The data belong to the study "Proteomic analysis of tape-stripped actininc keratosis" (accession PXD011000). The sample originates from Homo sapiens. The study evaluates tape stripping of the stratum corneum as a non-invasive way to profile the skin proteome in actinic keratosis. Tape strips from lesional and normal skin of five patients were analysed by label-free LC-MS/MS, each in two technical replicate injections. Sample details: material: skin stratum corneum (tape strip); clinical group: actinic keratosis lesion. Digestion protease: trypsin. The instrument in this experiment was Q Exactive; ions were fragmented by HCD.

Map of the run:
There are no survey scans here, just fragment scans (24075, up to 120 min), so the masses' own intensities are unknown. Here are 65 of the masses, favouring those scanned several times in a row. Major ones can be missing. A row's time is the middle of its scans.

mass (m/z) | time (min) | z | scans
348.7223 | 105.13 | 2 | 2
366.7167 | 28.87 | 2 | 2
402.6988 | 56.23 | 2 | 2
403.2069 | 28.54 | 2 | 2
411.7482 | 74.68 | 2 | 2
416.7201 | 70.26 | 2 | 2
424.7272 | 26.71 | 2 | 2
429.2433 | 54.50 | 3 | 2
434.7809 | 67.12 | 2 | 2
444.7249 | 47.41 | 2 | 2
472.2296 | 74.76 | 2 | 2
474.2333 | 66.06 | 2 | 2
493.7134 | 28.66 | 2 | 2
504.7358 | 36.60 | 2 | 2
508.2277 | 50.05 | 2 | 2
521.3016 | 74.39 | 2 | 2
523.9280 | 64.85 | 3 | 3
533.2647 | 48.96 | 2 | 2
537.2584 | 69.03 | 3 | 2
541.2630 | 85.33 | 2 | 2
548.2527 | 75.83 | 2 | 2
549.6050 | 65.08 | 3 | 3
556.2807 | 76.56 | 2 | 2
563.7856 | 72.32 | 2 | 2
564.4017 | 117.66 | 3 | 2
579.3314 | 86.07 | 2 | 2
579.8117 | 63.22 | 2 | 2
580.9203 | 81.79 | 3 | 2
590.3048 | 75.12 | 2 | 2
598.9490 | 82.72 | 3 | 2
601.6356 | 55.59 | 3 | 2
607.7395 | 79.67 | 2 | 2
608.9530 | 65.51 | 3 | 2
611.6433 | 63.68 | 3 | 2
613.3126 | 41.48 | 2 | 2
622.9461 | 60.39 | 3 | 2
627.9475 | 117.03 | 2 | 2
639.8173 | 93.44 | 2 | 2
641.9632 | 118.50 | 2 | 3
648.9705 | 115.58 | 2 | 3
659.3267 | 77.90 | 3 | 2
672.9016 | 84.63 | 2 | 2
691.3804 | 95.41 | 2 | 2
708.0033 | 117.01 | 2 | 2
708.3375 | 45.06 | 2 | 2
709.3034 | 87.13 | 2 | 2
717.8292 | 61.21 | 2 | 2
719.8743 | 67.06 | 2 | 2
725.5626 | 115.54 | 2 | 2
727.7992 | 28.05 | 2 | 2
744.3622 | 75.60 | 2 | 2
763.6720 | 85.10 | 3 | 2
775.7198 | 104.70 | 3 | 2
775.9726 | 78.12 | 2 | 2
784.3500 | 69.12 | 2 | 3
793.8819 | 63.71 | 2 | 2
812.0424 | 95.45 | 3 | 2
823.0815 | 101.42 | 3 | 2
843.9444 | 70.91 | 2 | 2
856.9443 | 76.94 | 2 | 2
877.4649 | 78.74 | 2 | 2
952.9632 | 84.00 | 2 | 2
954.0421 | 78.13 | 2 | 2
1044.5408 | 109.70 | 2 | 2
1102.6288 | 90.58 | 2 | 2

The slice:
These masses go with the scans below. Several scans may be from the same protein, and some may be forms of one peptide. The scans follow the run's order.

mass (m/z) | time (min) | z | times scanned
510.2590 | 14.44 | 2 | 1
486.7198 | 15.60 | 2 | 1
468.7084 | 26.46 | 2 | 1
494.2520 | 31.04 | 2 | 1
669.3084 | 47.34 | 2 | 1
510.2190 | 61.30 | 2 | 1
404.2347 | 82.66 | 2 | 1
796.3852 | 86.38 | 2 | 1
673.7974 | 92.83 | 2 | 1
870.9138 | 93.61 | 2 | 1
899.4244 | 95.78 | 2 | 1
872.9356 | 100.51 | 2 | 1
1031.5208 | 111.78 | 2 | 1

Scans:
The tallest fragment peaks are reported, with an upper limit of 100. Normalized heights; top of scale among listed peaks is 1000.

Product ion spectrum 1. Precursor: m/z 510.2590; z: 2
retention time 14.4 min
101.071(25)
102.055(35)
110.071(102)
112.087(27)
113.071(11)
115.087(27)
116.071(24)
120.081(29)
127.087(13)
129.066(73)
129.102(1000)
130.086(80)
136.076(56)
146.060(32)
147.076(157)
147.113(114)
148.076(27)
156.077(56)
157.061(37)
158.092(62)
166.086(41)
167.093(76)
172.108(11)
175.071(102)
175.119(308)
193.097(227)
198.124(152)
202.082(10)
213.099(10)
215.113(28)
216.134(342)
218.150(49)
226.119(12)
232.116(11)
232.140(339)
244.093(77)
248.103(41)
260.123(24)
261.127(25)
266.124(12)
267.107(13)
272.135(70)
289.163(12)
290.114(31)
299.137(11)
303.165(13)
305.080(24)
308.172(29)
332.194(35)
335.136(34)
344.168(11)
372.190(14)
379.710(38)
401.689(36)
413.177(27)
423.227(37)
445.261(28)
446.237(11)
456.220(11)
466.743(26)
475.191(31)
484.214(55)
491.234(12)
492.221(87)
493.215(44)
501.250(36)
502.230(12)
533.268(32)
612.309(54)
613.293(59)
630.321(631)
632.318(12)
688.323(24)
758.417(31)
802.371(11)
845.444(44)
Proposed peptide: SSSKPSNNAK
Probability correct: 99%
Not ruled out: none close
From: Serine protease inhibitor Kazal-type 5 (SPINK5, Q9NQ38)
Explained peaks: [(129.102, "y1-H2O"), (130.086, "y1-NH3"), (147.076, "a2"), (147.113, "y1"), (157.061, "b2-H2O"), (175.071, "b2"), (218.150, "y2"), (244.093, "b3-H2O"), (299.137, "internal PSN"), (303.165, "internal SSK"), (332.194, "y3"), (372.190, "b4-H2O"), (379.710, "y7(2+)"), (401.689, "b8(2+)"), (413.177, "internal PSNN"), (423.227, "y8(2+)"), (446.237, "y4"), (466.743, "y9(2+)"), (484.214, "internal PSNNA"), (501.250, "parent-H2O(2+)"), (533.268, "y5"), (612.309, "y6-H2O"), (613.293, "y6-NH3"), (630.321, "y6"), (688.323, "b7"), (758.417, "y7"), (802.371, "b8"), (845.444, "y8")]

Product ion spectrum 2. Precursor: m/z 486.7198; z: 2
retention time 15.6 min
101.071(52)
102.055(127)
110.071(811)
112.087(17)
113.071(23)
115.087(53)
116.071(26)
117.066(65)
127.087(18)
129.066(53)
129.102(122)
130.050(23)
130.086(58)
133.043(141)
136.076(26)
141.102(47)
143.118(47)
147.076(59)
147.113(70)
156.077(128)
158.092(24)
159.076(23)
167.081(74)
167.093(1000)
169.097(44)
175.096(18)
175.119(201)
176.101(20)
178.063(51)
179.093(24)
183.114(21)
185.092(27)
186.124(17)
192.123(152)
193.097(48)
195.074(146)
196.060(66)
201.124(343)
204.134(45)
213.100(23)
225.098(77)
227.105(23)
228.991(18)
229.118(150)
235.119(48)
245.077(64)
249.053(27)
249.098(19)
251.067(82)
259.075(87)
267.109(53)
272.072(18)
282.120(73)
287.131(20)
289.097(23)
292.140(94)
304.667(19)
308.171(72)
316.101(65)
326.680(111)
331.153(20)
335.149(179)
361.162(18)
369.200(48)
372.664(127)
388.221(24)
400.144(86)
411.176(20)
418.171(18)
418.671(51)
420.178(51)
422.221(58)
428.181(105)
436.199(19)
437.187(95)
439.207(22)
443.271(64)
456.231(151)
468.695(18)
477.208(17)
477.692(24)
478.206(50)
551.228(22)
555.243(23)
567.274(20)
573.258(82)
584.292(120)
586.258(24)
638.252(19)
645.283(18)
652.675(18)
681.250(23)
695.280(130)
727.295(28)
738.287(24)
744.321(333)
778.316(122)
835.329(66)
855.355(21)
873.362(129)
Proposed peptide: VEC(cam)QSH(cam)R
Probability correct: 90%
Not ruled out: none close
From: Proteasome subunit alpha type-7 (PSMA7, O14818)
Explained peaks: [(101.071, "imm. Q"), (102.055, "imm. E"), (110.071, "imm. H"), (112.087, "imm. R-NH3"), (133.043, "imm. C(cam)"), (158.092, "y1-NH3"), (175.119, "y1"), (201.124, "a2"), (229.118, "b2"), (369.200, "y2"), (372.664, "y5(2+)"), (428.181, "y6-H2O(2+)"), (437.187, "y6(2+)"), (439.207, "y3-NH3"), (456.231, "y3"), (478.206, "parent-NH3(2+)"), (584.292, "y4"), (727.295, "y5-NH3"), (744.321, "y5"), (855.355, "y6-H2O"), (873.362, "y6")]

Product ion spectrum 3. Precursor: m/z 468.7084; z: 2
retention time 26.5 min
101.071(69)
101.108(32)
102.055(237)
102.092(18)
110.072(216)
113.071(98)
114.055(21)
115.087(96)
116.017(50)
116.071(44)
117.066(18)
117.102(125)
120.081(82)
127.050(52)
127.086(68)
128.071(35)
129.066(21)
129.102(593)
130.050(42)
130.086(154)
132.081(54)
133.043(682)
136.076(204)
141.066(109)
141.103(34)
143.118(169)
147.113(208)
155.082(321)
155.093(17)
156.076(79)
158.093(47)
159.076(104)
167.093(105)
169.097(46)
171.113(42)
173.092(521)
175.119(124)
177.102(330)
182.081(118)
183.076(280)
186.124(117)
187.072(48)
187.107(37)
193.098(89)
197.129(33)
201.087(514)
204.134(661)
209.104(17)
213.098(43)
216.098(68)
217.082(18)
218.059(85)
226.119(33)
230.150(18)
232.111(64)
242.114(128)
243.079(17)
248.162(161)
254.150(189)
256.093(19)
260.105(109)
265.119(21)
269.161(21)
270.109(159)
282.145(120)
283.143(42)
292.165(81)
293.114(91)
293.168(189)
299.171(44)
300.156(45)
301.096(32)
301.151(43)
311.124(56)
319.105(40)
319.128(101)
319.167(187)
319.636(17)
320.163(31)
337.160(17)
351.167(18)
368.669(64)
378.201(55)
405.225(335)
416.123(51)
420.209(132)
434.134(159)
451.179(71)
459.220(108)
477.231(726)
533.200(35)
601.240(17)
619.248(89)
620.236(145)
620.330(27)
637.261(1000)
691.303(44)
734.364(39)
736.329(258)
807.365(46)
Proposed peptide: EAVC(cam)GTDGK
Probability correct: 99%
Not ruled out: none close
From: Serine protease inhibitor Kazal-type 5 (SPINK5, Q9NQ38)
Explained peaks: [(101.108, "imm. K"), (102.055, "a1"), (129.102, "y1-H2O"), (130.086, "y1-NH3"), (133.043, "imm. C(cam)"), (141.066, "internal GT-H2O"), (143.118, "internal AV-CO"), (147.113, "y1"), (159.076, "internal GT"), (171.113, "internal AV"), (173.092, "a2"), (183.076, "b2-H2O"), (186.124, "y2-H2O"), (187.107, "y2-NH3"), (201.087, "b2"), (204.134, "y2"), (217.082, "internal TD"), (218.059, "internal C(cam)G"), (232.111, "internal VC(cam)-CO"), (260.105, "internal VC(cam)"), (282.145, "b3-H2O"), (300.156, "b3"), (301.096, "internal C(cam)GT-H2O"), (301.151, "y3-H2O"), (319.105, "internal C(cam)GT"), (368.669, "y7(2+)"), (420.209, "y4"), (434.134, "internal C(cam)GTD"), (459.220, "y5-H2O"), (477.231, "y5"), (619.248, "y6-H2O"), (620.236, "y6-NH3"), (637.261, "y6"), (736.329, "y7"), (807.365, "y8")]

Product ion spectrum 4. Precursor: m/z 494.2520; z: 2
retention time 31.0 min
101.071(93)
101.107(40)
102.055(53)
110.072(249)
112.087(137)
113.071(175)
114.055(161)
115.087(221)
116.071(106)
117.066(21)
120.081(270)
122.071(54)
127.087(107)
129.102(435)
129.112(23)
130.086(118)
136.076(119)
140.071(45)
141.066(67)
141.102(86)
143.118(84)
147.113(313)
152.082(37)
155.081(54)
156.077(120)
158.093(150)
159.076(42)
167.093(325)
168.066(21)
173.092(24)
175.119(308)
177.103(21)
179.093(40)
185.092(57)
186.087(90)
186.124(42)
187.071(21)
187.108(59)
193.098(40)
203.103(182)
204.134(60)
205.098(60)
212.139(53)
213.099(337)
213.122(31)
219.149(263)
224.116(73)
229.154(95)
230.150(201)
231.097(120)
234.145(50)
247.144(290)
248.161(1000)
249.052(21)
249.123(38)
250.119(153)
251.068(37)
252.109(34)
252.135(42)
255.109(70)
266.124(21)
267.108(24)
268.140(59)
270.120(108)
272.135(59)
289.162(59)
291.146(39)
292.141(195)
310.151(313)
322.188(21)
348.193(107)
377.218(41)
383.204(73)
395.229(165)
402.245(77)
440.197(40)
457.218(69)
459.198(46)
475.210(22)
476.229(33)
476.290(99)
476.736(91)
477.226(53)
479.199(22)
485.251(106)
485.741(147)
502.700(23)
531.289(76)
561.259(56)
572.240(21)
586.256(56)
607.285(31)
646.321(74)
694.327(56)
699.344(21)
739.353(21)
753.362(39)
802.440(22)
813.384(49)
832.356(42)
Proposed peptide: (cam)-QRDELNR
Probability correct: 40%
Not ruled out: none close
From: Platelet-activating factor acetylhydrolase IB subunit beta (PAFAH1B1, P43034), if the peptide is right
Explained peaks: [(101.071, "imm. Q"), (102.055, "imm. E"), (112.087, "imm. R-NH3"), (129.112, "imm. R"), (158.093, "a1"), (175.119, "y1"), (186.087, "b1"), (272.135, "y2-NH3"), (289.162, "y2"), (402.245, "y3"), (457.218, "b3"), (485.251, "parent-H2O(2+)"), (485.741, "parent-NH3(2+)"), (531.289, "y4"), (586.256, "b4"), (646.321, "y5"), (699.344, "b5"), (813.384, "b6")]

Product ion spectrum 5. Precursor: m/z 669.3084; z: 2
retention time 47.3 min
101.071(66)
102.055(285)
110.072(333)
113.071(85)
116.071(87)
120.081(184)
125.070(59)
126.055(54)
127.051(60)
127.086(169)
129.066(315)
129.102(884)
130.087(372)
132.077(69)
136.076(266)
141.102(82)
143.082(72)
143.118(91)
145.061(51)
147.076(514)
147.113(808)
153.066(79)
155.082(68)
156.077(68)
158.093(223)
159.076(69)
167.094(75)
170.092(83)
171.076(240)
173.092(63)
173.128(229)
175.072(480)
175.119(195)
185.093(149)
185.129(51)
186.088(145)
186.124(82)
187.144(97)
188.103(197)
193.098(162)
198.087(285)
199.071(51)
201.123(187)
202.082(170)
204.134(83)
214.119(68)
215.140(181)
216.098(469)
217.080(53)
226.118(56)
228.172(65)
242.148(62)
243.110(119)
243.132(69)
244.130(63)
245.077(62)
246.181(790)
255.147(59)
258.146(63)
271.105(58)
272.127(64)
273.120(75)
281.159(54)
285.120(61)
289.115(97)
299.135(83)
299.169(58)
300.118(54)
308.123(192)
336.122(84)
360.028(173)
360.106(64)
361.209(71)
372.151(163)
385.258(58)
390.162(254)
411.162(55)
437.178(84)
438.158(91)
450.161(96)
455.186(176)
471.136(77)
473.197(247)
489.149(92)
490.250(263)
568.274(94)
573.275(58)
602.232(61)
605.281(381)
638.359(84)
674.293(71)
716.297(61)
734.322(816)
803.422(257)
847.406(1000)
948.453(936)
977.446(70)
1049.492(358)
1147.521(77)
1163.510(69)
Proposed peptide: SSNTTIEDEDVK
Probability correct: 99%
Not ruled out: none close
From: Calcium/calmodulin-dependent protein kinase type II subunit delta (CAMK2D, Q13557)
Explained peaks: [(102.055, "imm. E"), (129.102, "y1-H2O"), (130.087, "y1-NH3"), (147.076, "a2"), (147.113, "y1"), (175.072, "b2"), (187.144, "internal TI-CO"), (188.103, "internal NT-CO"), (198.087, "internal NT-H2O"), (202.082, "internal SN"), (215.140, "internal TI"), (216.098, "internal NT"), (228.172, "y2-H2O"), (243.132, "internal IE"), (245.077, "internal ED"), (246.181, "y2"), (271.105, "b3-H2O"), (289.115, "b3"), (360.106, "internal DED"), (361.209, "y3"), (372.151, "b4-H2O"), (390.162, "b4"), (473.197, "b5-H2O"), (489.149, "internal EDED"), (490.250, "y4"), (573.275, "y10-H2O(2+)"), (605.281, "y5"), (734.322, "y6"), (847.406, "y7"), (948.453, "y8"), (1049.492, "y9")]

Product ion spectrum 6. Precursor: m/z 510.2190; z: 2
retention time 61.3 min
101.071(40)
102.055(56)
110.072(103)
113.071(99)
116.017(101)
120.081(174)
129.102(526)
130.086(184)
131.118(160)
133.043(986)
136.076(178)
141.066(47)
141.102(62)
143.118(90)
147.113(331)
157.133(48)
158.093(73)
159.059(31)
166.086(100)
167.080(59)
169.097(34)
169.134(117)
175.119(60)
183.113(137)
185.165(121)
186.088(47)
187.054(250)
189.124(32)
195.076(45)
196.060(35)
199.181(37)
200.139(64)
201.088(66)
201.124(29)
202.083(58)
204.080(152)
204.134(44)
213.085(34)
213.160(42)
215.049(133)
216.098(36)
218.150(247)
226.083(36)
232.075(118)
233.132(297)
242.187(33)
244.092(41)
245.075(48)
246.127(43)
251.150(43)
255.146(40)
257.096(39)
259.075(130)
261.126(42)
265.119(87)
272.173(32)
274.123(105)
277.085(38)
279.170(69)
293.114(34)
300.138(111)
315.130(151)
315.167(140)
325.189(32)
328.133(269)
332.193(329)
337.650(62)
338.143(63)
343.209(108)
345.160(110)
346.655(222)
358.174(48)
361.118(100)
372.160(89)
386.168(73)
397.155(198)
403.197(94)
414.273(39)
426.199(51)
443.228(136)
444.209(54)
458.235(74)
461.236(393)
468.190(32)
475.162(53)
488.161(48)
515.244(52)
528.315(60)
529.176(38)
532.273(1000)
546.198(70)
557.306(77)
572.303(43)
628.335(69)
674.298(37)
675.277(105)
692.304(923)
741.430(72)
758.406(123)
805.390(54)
Proposed peptide: C(pyrocam)ALC(cam)AENAK
Probability correct: 75%
Not ruled out: none close
From: Serine protease inhibitor Kazal-type 5 (SPINK5, Q9NQ38), if the peptide is right
Explained peaks: [(102.055, "imm. E"), (116.017, "a1"), (129.102, "y1-H2O"), (130.086, "y1-NH3"), (133.043, "imm. C(cam)"), (147.113, "y1"), (158.093, "internal NA-CO"), (186.088, "internal NA"), (187.054, "a2"), (200.139, "y2-H2O"), (201.088, "internal AE"), (201.124, "y2-NH3"), (204.080, "internal C(cam)A-CO"), (215.049, "b2"), (216.098, "internal EN-CO"), (218.150, "y2"), (226.083, "internal EN-H2O"), (232.075, "internal C(cam)A"), (244.092, "internal EN"), (246.127, "internal LC(cam)-CO"), (274.123, "internal LC(cam)"), (300.138, "a3"), (315.130, "internal AEN"), (315.167, "y3-NH3"), (328.133, "b3"), (332.193, "y3"), (337.650, "y6-H2O(2+)"), (338.143, "y6-NH3(2+)"), (345.160, "internal ALC(cam)"), (346.655, "y6(2+)"), (361.118, "internal C(cam)AE"), (386.168, "internal AENA"), (403.197, "y7(2+)"), (443.228, "y4-H2O"), (444.209, "y4-NH3"), (461.236, "y4"), (475.162, "internal C(cam)AEN"), (488.161, "b4"), (515.244, "y5-NH3"), (532.273, "y5"), (674.298, "y6-H2O"), (675.277, "y6-NH3"), (692.304, "y6"), (805.390, "y7")]

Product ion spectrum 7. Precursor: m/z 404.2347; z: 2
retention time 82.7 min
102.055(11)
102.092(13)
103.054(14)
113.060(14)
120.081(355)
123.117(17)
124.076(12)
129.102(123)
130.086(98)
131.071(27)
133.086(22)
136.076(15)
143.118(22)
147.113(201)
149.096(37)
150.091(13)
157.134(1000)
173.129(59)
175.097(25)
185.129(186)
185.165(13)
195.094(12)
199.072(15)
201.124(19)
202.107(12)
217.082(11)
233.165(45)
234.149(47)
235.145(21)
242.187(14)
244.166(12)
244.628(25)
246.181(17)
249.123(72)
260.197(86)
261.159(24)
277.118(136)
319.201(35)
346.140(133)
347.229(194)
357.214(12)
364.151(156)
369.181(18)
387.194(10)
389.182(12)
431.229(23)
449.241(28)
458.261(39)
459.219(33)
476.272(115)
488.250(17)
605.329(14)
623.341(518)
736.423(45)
Proposed peptide: AIFELSK
Probability correct: 50%
Not ruled out: ALFEISK 50%
Leucine and isoleucine cannot be told apart here.
From: Cytochrome P450 4X1 (CYP4X1, Q8N118) (or a close relative)
Explained peaks, taking the likeliest candidate: [(102.055, "imm. E"), (120.081, "imm. F"), (129.102, "y1-H2O"), (130.086, "y1-NH3"), (147.113, "y1"), (157.134, "a2"), (173.129, "internal LS-CO"), (185.129, "b2"), (201.124, "internal LS"), (233.165, "internal IF-CO"), (249.123, "internal FE-CO"), (261.159, "internal IF"), (277.118, "internal FE"), (347.229, "y3"), (458.261, "y4-H2O"), (476.272, "y4"), (605.329, "y5-H2O"), (623.341, "y5"), (736.423, "y6")]

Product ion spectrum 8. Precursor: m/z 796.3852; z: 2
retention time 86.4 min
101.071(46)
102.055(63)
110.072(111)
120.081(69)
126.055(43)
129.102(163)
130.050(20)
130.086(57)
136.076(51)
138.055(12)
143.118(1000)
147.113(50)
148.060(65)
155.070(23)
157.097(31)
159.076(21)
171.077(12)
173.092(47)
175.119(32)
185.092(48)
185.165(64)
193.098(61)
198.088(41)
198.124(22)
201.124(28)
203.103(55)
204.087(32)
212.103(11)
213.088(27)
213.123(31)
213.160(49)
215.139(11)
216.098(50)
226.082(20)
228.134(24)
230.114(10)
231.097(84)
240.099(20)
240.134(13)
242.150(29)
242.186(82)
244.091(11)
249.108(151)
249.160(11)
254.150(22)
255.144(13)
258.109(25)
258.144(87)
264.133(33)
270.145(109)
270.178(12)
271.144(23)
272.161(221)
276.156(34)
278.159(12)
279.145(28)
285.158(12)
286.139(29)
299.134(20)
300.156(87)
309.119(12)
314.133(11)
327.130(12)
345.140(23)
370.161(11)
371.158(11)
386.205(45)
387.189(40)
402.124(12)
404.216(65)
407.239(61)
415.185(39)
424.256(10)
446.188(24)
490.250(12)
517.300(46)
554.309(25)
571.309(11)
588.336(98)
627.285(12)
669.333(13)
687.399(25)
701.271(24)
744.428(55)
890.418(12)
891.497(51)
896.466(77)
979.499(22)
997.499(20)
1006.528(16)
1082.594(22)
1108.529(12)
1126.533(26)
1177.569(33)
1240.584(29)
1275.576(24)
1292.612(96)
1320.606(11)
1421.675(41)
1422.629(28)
Proposed peptide: (cam)-IEDGNDFGVAIQEK
Probability correct: 85%
Not ruled out: none close
From: Proteasome activator complex subunit 2 (PSME2, Q9UL46)
Explained peaks: [(101.071, "imm. Q"), (102.055, "imm. E"), (120.081, "imm. F"), (129.102, "y1-H2O"), (130.086, "y1-NH3"), (143.118, "a1"), (147.113, "y1"), (157.097, "internal GV"), (228.134, "internal GVA"), (230.114, "internal QE-CO"), (240.099, "internal QE-H2O"), (242.150, "internal IQ"), (258.109, "internal QE"), (258.144, "y2-H2O"), (272.161, "a2"), (276.156, "y2"), (300.156, "b2"), (386.205, "y3-H2O"), (387.189, "a3"), (402.124, "internal DGND"), (404.216, "y3"), (415.185, "b3"), (517.300, "y4"), (571.309, "y5-NH3"), (588.336, "y5"), (687.399, "y6"), (701.271, "b6"), (744.428, "y7"), (891.497, "y8"), (1006.528, "y9"), (1275.576, "y12-NH3"), (1292.612, "y12"), (1421.675, "y13")]

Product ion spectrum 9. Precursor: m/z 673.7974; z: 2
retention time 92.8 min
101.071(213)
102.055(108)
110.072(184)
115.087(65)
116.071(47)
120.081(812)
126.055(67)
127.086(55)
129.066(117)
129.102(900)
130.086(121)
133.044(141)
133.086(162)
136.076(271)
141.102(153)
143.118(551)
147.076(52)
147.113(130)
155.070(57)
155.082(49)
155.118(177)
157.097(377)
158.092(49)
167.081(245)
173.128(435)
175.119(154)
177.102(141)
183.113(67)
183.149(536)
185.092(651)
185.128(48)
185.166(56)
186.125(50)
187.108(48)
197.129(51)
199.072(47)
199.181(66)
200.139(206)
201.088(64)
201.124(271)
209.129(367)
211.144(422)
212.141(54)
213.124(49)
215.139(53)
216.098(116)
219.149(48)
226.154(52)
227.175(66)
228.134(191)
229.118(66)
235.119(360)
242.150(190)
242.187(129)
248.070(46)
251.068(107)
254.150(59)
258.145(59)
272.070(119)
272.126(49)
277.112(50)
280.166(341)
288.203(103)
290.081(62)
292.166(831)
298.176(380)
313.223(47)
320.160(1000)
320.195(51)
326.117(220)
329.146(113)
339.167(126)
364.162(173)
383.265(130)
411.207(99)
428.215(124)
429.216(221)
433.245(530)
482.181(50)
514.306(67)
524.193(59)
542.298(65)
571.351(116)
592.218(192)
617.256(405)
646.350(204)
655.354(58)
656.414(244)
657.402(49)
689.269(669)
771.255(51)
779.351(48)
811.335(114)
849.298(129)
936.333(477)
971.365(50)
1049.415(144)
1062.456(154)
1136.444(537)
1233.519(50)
Proposed peptide: LPSISC(cam)PHEC(cam)F
Probability correct: 99%
Not ruled out: none close
From: Ly6/PLAUR domain-containing protein 5 (LYPD5, Q6UWN5)
Explained peaks: [(102.055, "imm. E"), (110.072, "imm. H"), (120.081, "imm. F"), (133.044, "imm. C(cam)"), (183.149, "a2"), (211.144, "b2"), (280.166, "b3-H2O"), (298.176, "b3"), (326.117, "y2"), (364.162, "internal PHE"), (482.181, "internal SC(cam)PH"), (524.193, "internal C(cam)PHE"), (592.218, "y4"), (617.256, "y10(2+)"), (689.269, "y5"), (849.298, "y6"), (936.333, "y7"), (1049.415, "y8"), (1136.444, "y9")]

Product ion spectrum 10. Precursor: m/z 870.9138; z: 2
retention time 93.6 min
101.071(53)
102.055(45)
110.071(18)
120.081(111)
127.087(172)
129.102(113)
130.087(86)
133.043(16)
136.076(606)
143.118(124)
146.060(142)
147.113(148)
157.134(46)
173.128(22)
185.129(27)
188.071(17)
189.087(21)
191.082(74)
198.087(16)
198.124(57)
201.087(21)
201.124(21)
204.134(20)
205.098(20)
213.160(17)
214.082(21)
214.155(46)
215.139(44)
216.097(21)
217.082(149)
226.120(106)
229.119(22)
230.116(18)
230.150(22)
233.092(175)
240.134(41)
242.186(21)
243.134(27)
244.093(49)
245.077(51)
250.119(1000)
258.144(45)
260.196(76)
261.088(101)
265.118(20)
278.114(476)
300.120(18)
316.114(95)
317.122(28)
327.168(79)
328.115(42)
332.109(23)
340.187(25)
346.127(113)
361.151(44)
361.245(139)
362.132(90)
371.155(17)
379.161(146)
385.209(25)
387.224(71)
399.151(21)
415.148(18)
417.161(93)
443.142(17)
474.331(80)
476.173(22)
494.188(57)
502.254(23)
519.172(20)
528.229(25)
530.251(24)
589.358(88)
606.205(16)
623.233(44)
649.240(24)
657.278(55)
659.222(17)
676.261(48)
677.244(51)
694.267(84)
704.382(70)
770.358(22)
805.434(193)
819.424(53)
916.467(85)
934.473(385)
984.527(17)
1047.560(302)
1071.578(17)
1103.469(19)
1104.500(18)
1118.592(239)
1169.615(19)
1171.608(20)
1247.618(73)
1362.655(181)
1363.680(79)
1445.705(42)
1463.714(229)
Proposed peptide: NYTDEAIETDDLTIK
Probability correct: 99%
Not ruled out: none close
From: Proteasome subunit alpha type-7 (PSMA7, O14818)
Explained peaks: [(102.055, "imm. E"), (129.102, "y1-H2O"), (130.087, "y1-NH3"), (136.076, "imm. Y"), (147.113, "y1"), (157.134, "internal AI-CO"), (185.129, "internal AI"), (189.087, "internal TD-CO"), (201.087, "internal EA"), (201.124, "internal DL-CO"), (215.139, "internal LT"), (217.082, "internal TD"), (229.119, "internal DL"), (242.186, "y2-H2O"), (243.134, "internal IE"), (245.077, "internal DE"), (250.119, "a2"), (260.196, "y2"), (261.088, "b2-NH3"), (265.118, "internal YT"), (278.114, "b2"), (316.114, "internal DEA"), (328.115, "internal TDE-H2O"), (332.109, "internal TDD"), (346.127, "internal TDE"), (361.151, "b3-H2O"), (361.245, "y3"), (362.132, "b3-NH3"), (379.161, "b3"), (417.161, "internal TDEA"), (474.331, "y4"), (476.173, "b4-H2O"), (494.188, "b4"), (589.358, "y5"), (606.205, "b5-NH3"), (623.233, "b5"), (676.261, "b6-H2O"), (677.244, "b6-NH3"), (694.267, "b6"), (704.382, "y6"), (805.434, "y7"), (916.467, "y8-H2O"), (934.473, "y8"), (1047.560, "y9"), (1118.592, "y10"), (1362.655, "y12"), (1445.705, "y13-H2O"), (1463.714, "y13")]

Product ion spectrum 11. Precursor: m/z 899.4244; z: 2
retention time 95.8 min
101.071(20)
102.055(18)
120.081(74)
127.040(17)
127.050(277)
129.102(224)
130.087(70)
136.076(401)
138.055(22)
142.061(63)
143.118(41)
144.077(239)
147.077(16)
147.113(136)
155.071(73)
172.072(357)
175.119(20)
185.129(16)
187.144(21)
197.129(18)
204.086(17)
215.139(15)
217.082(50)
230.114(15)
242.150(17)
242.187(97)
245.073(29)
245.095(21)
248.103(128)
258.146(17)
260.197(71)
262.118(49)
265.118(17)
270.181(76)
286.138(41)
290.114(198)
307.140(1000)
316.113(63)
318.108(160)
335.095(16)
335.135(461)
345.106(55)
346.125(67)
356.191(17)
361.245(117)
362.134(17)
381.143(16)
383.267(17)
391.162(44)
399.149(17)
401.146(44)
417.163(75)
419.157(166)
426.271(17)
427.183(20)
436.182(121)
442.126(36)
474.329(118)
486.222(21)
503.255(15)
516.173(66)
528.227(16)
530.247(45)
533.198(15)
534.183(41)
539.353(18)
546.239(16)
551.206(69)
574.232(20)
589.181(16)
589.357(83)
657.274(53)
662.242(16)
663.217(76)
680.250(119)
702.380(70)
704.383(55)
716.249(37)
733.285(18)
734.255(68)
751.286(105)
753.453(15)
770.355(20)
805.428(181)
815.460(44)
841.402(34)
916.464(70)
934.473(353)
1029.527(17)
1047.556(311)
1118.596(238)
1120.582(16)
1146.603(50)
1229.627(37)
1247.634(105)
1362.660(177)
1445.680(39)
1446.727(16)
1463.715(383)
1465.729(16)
Against scan 10, the neutral mass is about 57.02 Da heavier. The peaks in common include that scan's y5, y6, y7, y8, y9, y10, y12 and y13. Shifted by that mass: that scan's b2 to 335.135, b3 to 436.182, b4 to 551.206, b5 to 680.250, b6 to 751.286.
Proposed peptide: (cam)-NYTDEAIETDDLTIK
Probability correct: 55%
Not ruled out: none close
From: Proteasome subunit alpha type-7 (PSMA7, O14818), if the peptide is right
Explained peaks: [(102.055, "imm. E"), (129.102, "y1-H2O"), (130.087, "y1-NH3"), (136.076, "imm. Y"), (144.077, "a1"), (147.113, "y1"), (172.072, "b1"), (185.129, "internal AI"), (187.144, "internal LT-CO"), (197.129, "internal LT-H2O"), (215.139, "internal LT"), (217.082, "internal TD"), (242.187, "y2-H2O"), (260.197, "y2"), (265.118, "internal YT"), (307.140, "a2"), (316.113, "internal DEA"), (318.108, "b2-NH3"), (335.135, "b2"), (346.125, "internal TDE"), (361.245, "y3"), (417.163, "internal TDEA"), (419.157, "b3-NH3"), (436.182, "b3"), (474.329, "y4"), (533.198, "b4-H2O"), (534.183, "b4-NH3"), (551.206, "b4"), (589.357, "y5"), (662.242, "b5-H2O"), (680.250, "b5"), (704.383, "y6"), (733.285, "b6-H2O"), (734.255, "b6-NH3"), (751.286, "b6"), (805.428, "y7"), (916.464, "y8-H2O"), (934.473, "y8"), (1047.556, "y9"), (1118.596, "y10"), (1229.627, "y11-H2O"), (1247.634, "y11"), (1362.660, "y12"), (1463.715, "y13")]

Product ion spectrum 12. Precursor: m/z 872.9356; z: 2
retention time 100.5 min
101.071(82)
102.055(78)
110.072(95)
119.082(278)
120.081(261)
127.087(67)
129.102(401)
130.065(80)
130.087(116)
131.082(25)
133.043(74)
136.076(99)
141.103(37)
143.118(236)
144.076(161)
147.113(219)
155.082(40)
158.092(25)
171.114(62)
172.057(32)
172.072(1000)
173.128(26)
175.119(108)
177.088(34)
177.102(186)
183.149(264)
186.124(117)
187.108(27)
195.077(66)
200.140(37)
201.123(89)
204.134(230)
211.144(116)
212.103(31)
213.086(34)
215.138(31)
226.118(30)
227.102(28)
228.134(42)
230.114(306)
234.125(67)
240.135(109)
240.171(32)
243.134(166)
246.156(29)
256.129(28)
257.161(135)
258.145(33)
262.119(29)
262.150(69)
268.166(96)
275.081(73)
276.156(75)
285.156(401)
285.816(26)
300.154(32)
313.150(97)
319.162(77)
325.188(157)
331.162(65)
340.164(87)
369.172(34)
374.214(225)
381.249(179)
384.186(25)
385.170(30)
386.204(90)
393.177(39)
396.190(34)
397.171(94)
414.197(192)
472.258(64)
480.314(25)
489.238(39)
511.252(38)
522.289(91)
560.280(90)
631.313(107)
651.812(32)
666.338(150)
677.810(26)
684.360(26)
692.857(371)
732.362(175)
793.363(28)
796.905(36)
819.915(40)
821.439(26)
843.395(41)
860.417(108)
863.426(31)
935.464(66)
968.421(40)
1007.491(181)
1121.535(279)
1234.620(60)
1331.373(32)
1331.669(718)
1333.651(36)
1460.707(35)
Proposed peptide: (cam)-GGLEPINFQTAADQAR
Probability correct: 70%
Not ruled out: none close
From: Ovalbumin (SERPINB14, P01012, Gallus gallus), a common contaminant, if the peptide is right
Explained peaks: [(101.071, "imm. Q"), (102.055, "imm. E"), (120.081, "imm. F"), (143.118, "internal GL-CO"), (144.076, "a2"), (158.092, "y1-NH3"), (171.114, "internal GL"), (172.072, "b2"), (175.119, "y1"), (183.149, "internal PI-CO"), (200.140, "internal IN-CO"), (211.144, "internal PI"), (212.103, "internal QT-H2O"), (215.138, "internal LE-CO"), (227.102, "internal EP"), (228.134, "internal IN"), (230.114, "internal QT"), (234.125, "internal NF-CO"), (243.134, "internal LE"), (246.156, "y2"), (257.161, "a3"), (262.119, "internal NF"), (285.156, "b3"), (300.154, "internal GLE"), (325.188, "internal PIN"), (374.214, "y3"), (386.204, "a4"), (396.190, "b4-H2O"), (414.197, "b4"), (472.258, "internal PINF"), (489.238, "y4"), (511.252, "b5"), (560.280, "y5"), (631.313, "y6"), (666.338, "y12(2+)"), (732.362, "y7"), (843.395, "y8-NH3"), (860.417, "y8"), (1007.491, "y9"), (1121.535, "y10"), (1234.620, "y11"), (1331.669, "y12"), (1460.707, "y13")]

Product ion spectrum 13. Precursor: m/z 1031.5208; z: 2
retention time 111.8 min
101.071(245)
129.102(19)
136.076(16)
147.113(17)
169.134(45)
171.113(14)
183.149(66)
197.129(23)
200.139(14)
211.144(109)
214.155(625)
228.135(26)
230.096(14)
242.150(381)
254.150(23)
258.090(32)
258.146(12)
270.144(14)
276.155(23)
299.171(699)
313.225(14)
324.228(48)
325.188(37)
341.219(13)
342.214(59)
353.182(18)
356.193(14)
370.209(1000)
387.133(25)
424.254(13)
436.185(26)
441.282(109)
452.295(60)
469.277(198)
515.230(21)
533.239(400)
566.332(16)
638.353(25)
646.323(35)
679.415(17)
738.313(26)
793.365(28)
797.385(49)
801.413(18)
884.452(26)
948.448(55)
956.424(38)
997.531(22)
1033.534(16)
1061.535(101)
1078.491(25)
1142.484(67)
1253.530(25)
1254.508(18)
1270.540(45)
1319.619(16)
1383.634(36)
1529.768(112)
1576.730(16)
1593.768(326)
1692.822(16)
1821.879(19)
Proposed peptide: (cam)-AIGAVPLIQGEYM(ox)IPC(cam)EK
Probability correct: 75%
Not ruled out: none close
From: Cathepsin D (CTSD, P07339), if the peptide is right
Explained peaks: [(101.071, "a1"), (129.102, "y1-H2O"), (136.076, "imm. Y"), (147.113, "y1"), (169.134, "internal VP-CO"), (171.113, "internal IG"), (183.149, "internal PL-CO"), (197.129, "internal VP"), (211.144, "internal PL"), (214.155, "a2"), (228.135, "internal GAV"), (230.096, "internal PC(cam)-CO"), (242.150, "b2"), (258.090, "internal PC(cam)"), (258.146, "y2-H2O"), (276.155, "y2"), (299.171, "b3"), (324.228, "internal PLI"), (325.188, "internal GAVP"), (341.219, "internal IGAV"), (342.214, "a4"), (370.209, "b4"), (387.133, "internal PC(cam)E"), (436.185, "y3"), (441.282, "a5"), (469.277, "b5"), (515.230, "y4-H2O"), (533.239, "y4"), (566.332, "b6"), (638.353, "internal PLIQGE"), (646.323, "y5"), (679.415, "b7"), (793.365, "y6"), (797.385, "y13(2+)"), (956.424, "y7"), (1078.491, "y9-CH4SO"), (1142.484, "y9"), (1253.530, "y10-NH3"), (1270.540, "y10"), (1383.634, "y11"), (1529.768, "y13-CH4SO"), (1576.730, "y13-NH3"), (1593.768, "y13"), (1692.822, "y14")]

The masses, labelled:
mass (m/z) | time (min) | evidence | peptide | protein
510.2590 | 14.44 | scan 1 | SSSKPSNNAK | SPINK5
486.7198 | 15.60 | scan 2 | VEC(cam)QSH(cam)R | PSMA7
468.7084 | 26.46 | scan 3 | EAVC(cam)GTDGK | SPINK5
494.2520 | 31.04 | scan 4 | (cam)-QRDELNR (only a guess) | PAFAH1B1, if the peptide is right
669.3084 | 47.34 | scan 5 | SSNTTIEDEDVK | CAMK2D
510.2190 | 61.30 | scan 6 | C(pyrocam)ALC(cam)AENAK (uncertain) | SPINK5, if the peptide is right
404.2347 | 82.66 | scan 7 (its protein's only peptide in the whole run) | AIFELSK (I or L uncertain) | CYP4X1 (or a close relative) (rests on one peptide)
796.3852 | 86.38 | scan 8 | (cam)-IEDGNDFGVAIQEK | PSME2
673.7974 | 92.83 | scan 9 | LPSISC(cam)PHEC(cam)F | LYPD5
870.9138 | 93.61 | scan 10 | NYTDEAIETDDLTIK | PSMA7
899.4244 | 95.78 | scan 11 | (cam)-NYTDEAIETDDLTIK (uncertain) | PSMA7, if the peptide is right
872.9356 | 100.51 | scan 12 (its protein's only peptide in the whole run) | (cam)-GGLEPINFQTAADQAR (uncertain) | SERPINB14 of Gallus gallus, a contaminant, if the peptide is right (rests on one peptide)
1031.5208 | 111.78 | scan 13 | (cam)-AIGAVPLIQGEYM(ox)IPC(cam)EK (uncertain) | CTSD, if the peptide is right

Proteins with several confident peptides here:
- Scans 1 and 3: 2 peptides of Serine protease inhibitor Kazal-type 5 (SPINK5, Q9NQ38). These scans cover residues 116-124 and 904-913 of its 1064 residues. Scan 6 may belong here too.
- Scans 2 and 10: 2 peptides of Proteasome subunit alpha type-7 (PSMA7, O14818). These scans cover residues 89-95 and 175-189 of its 248 residues. Scan 11 may belong here too.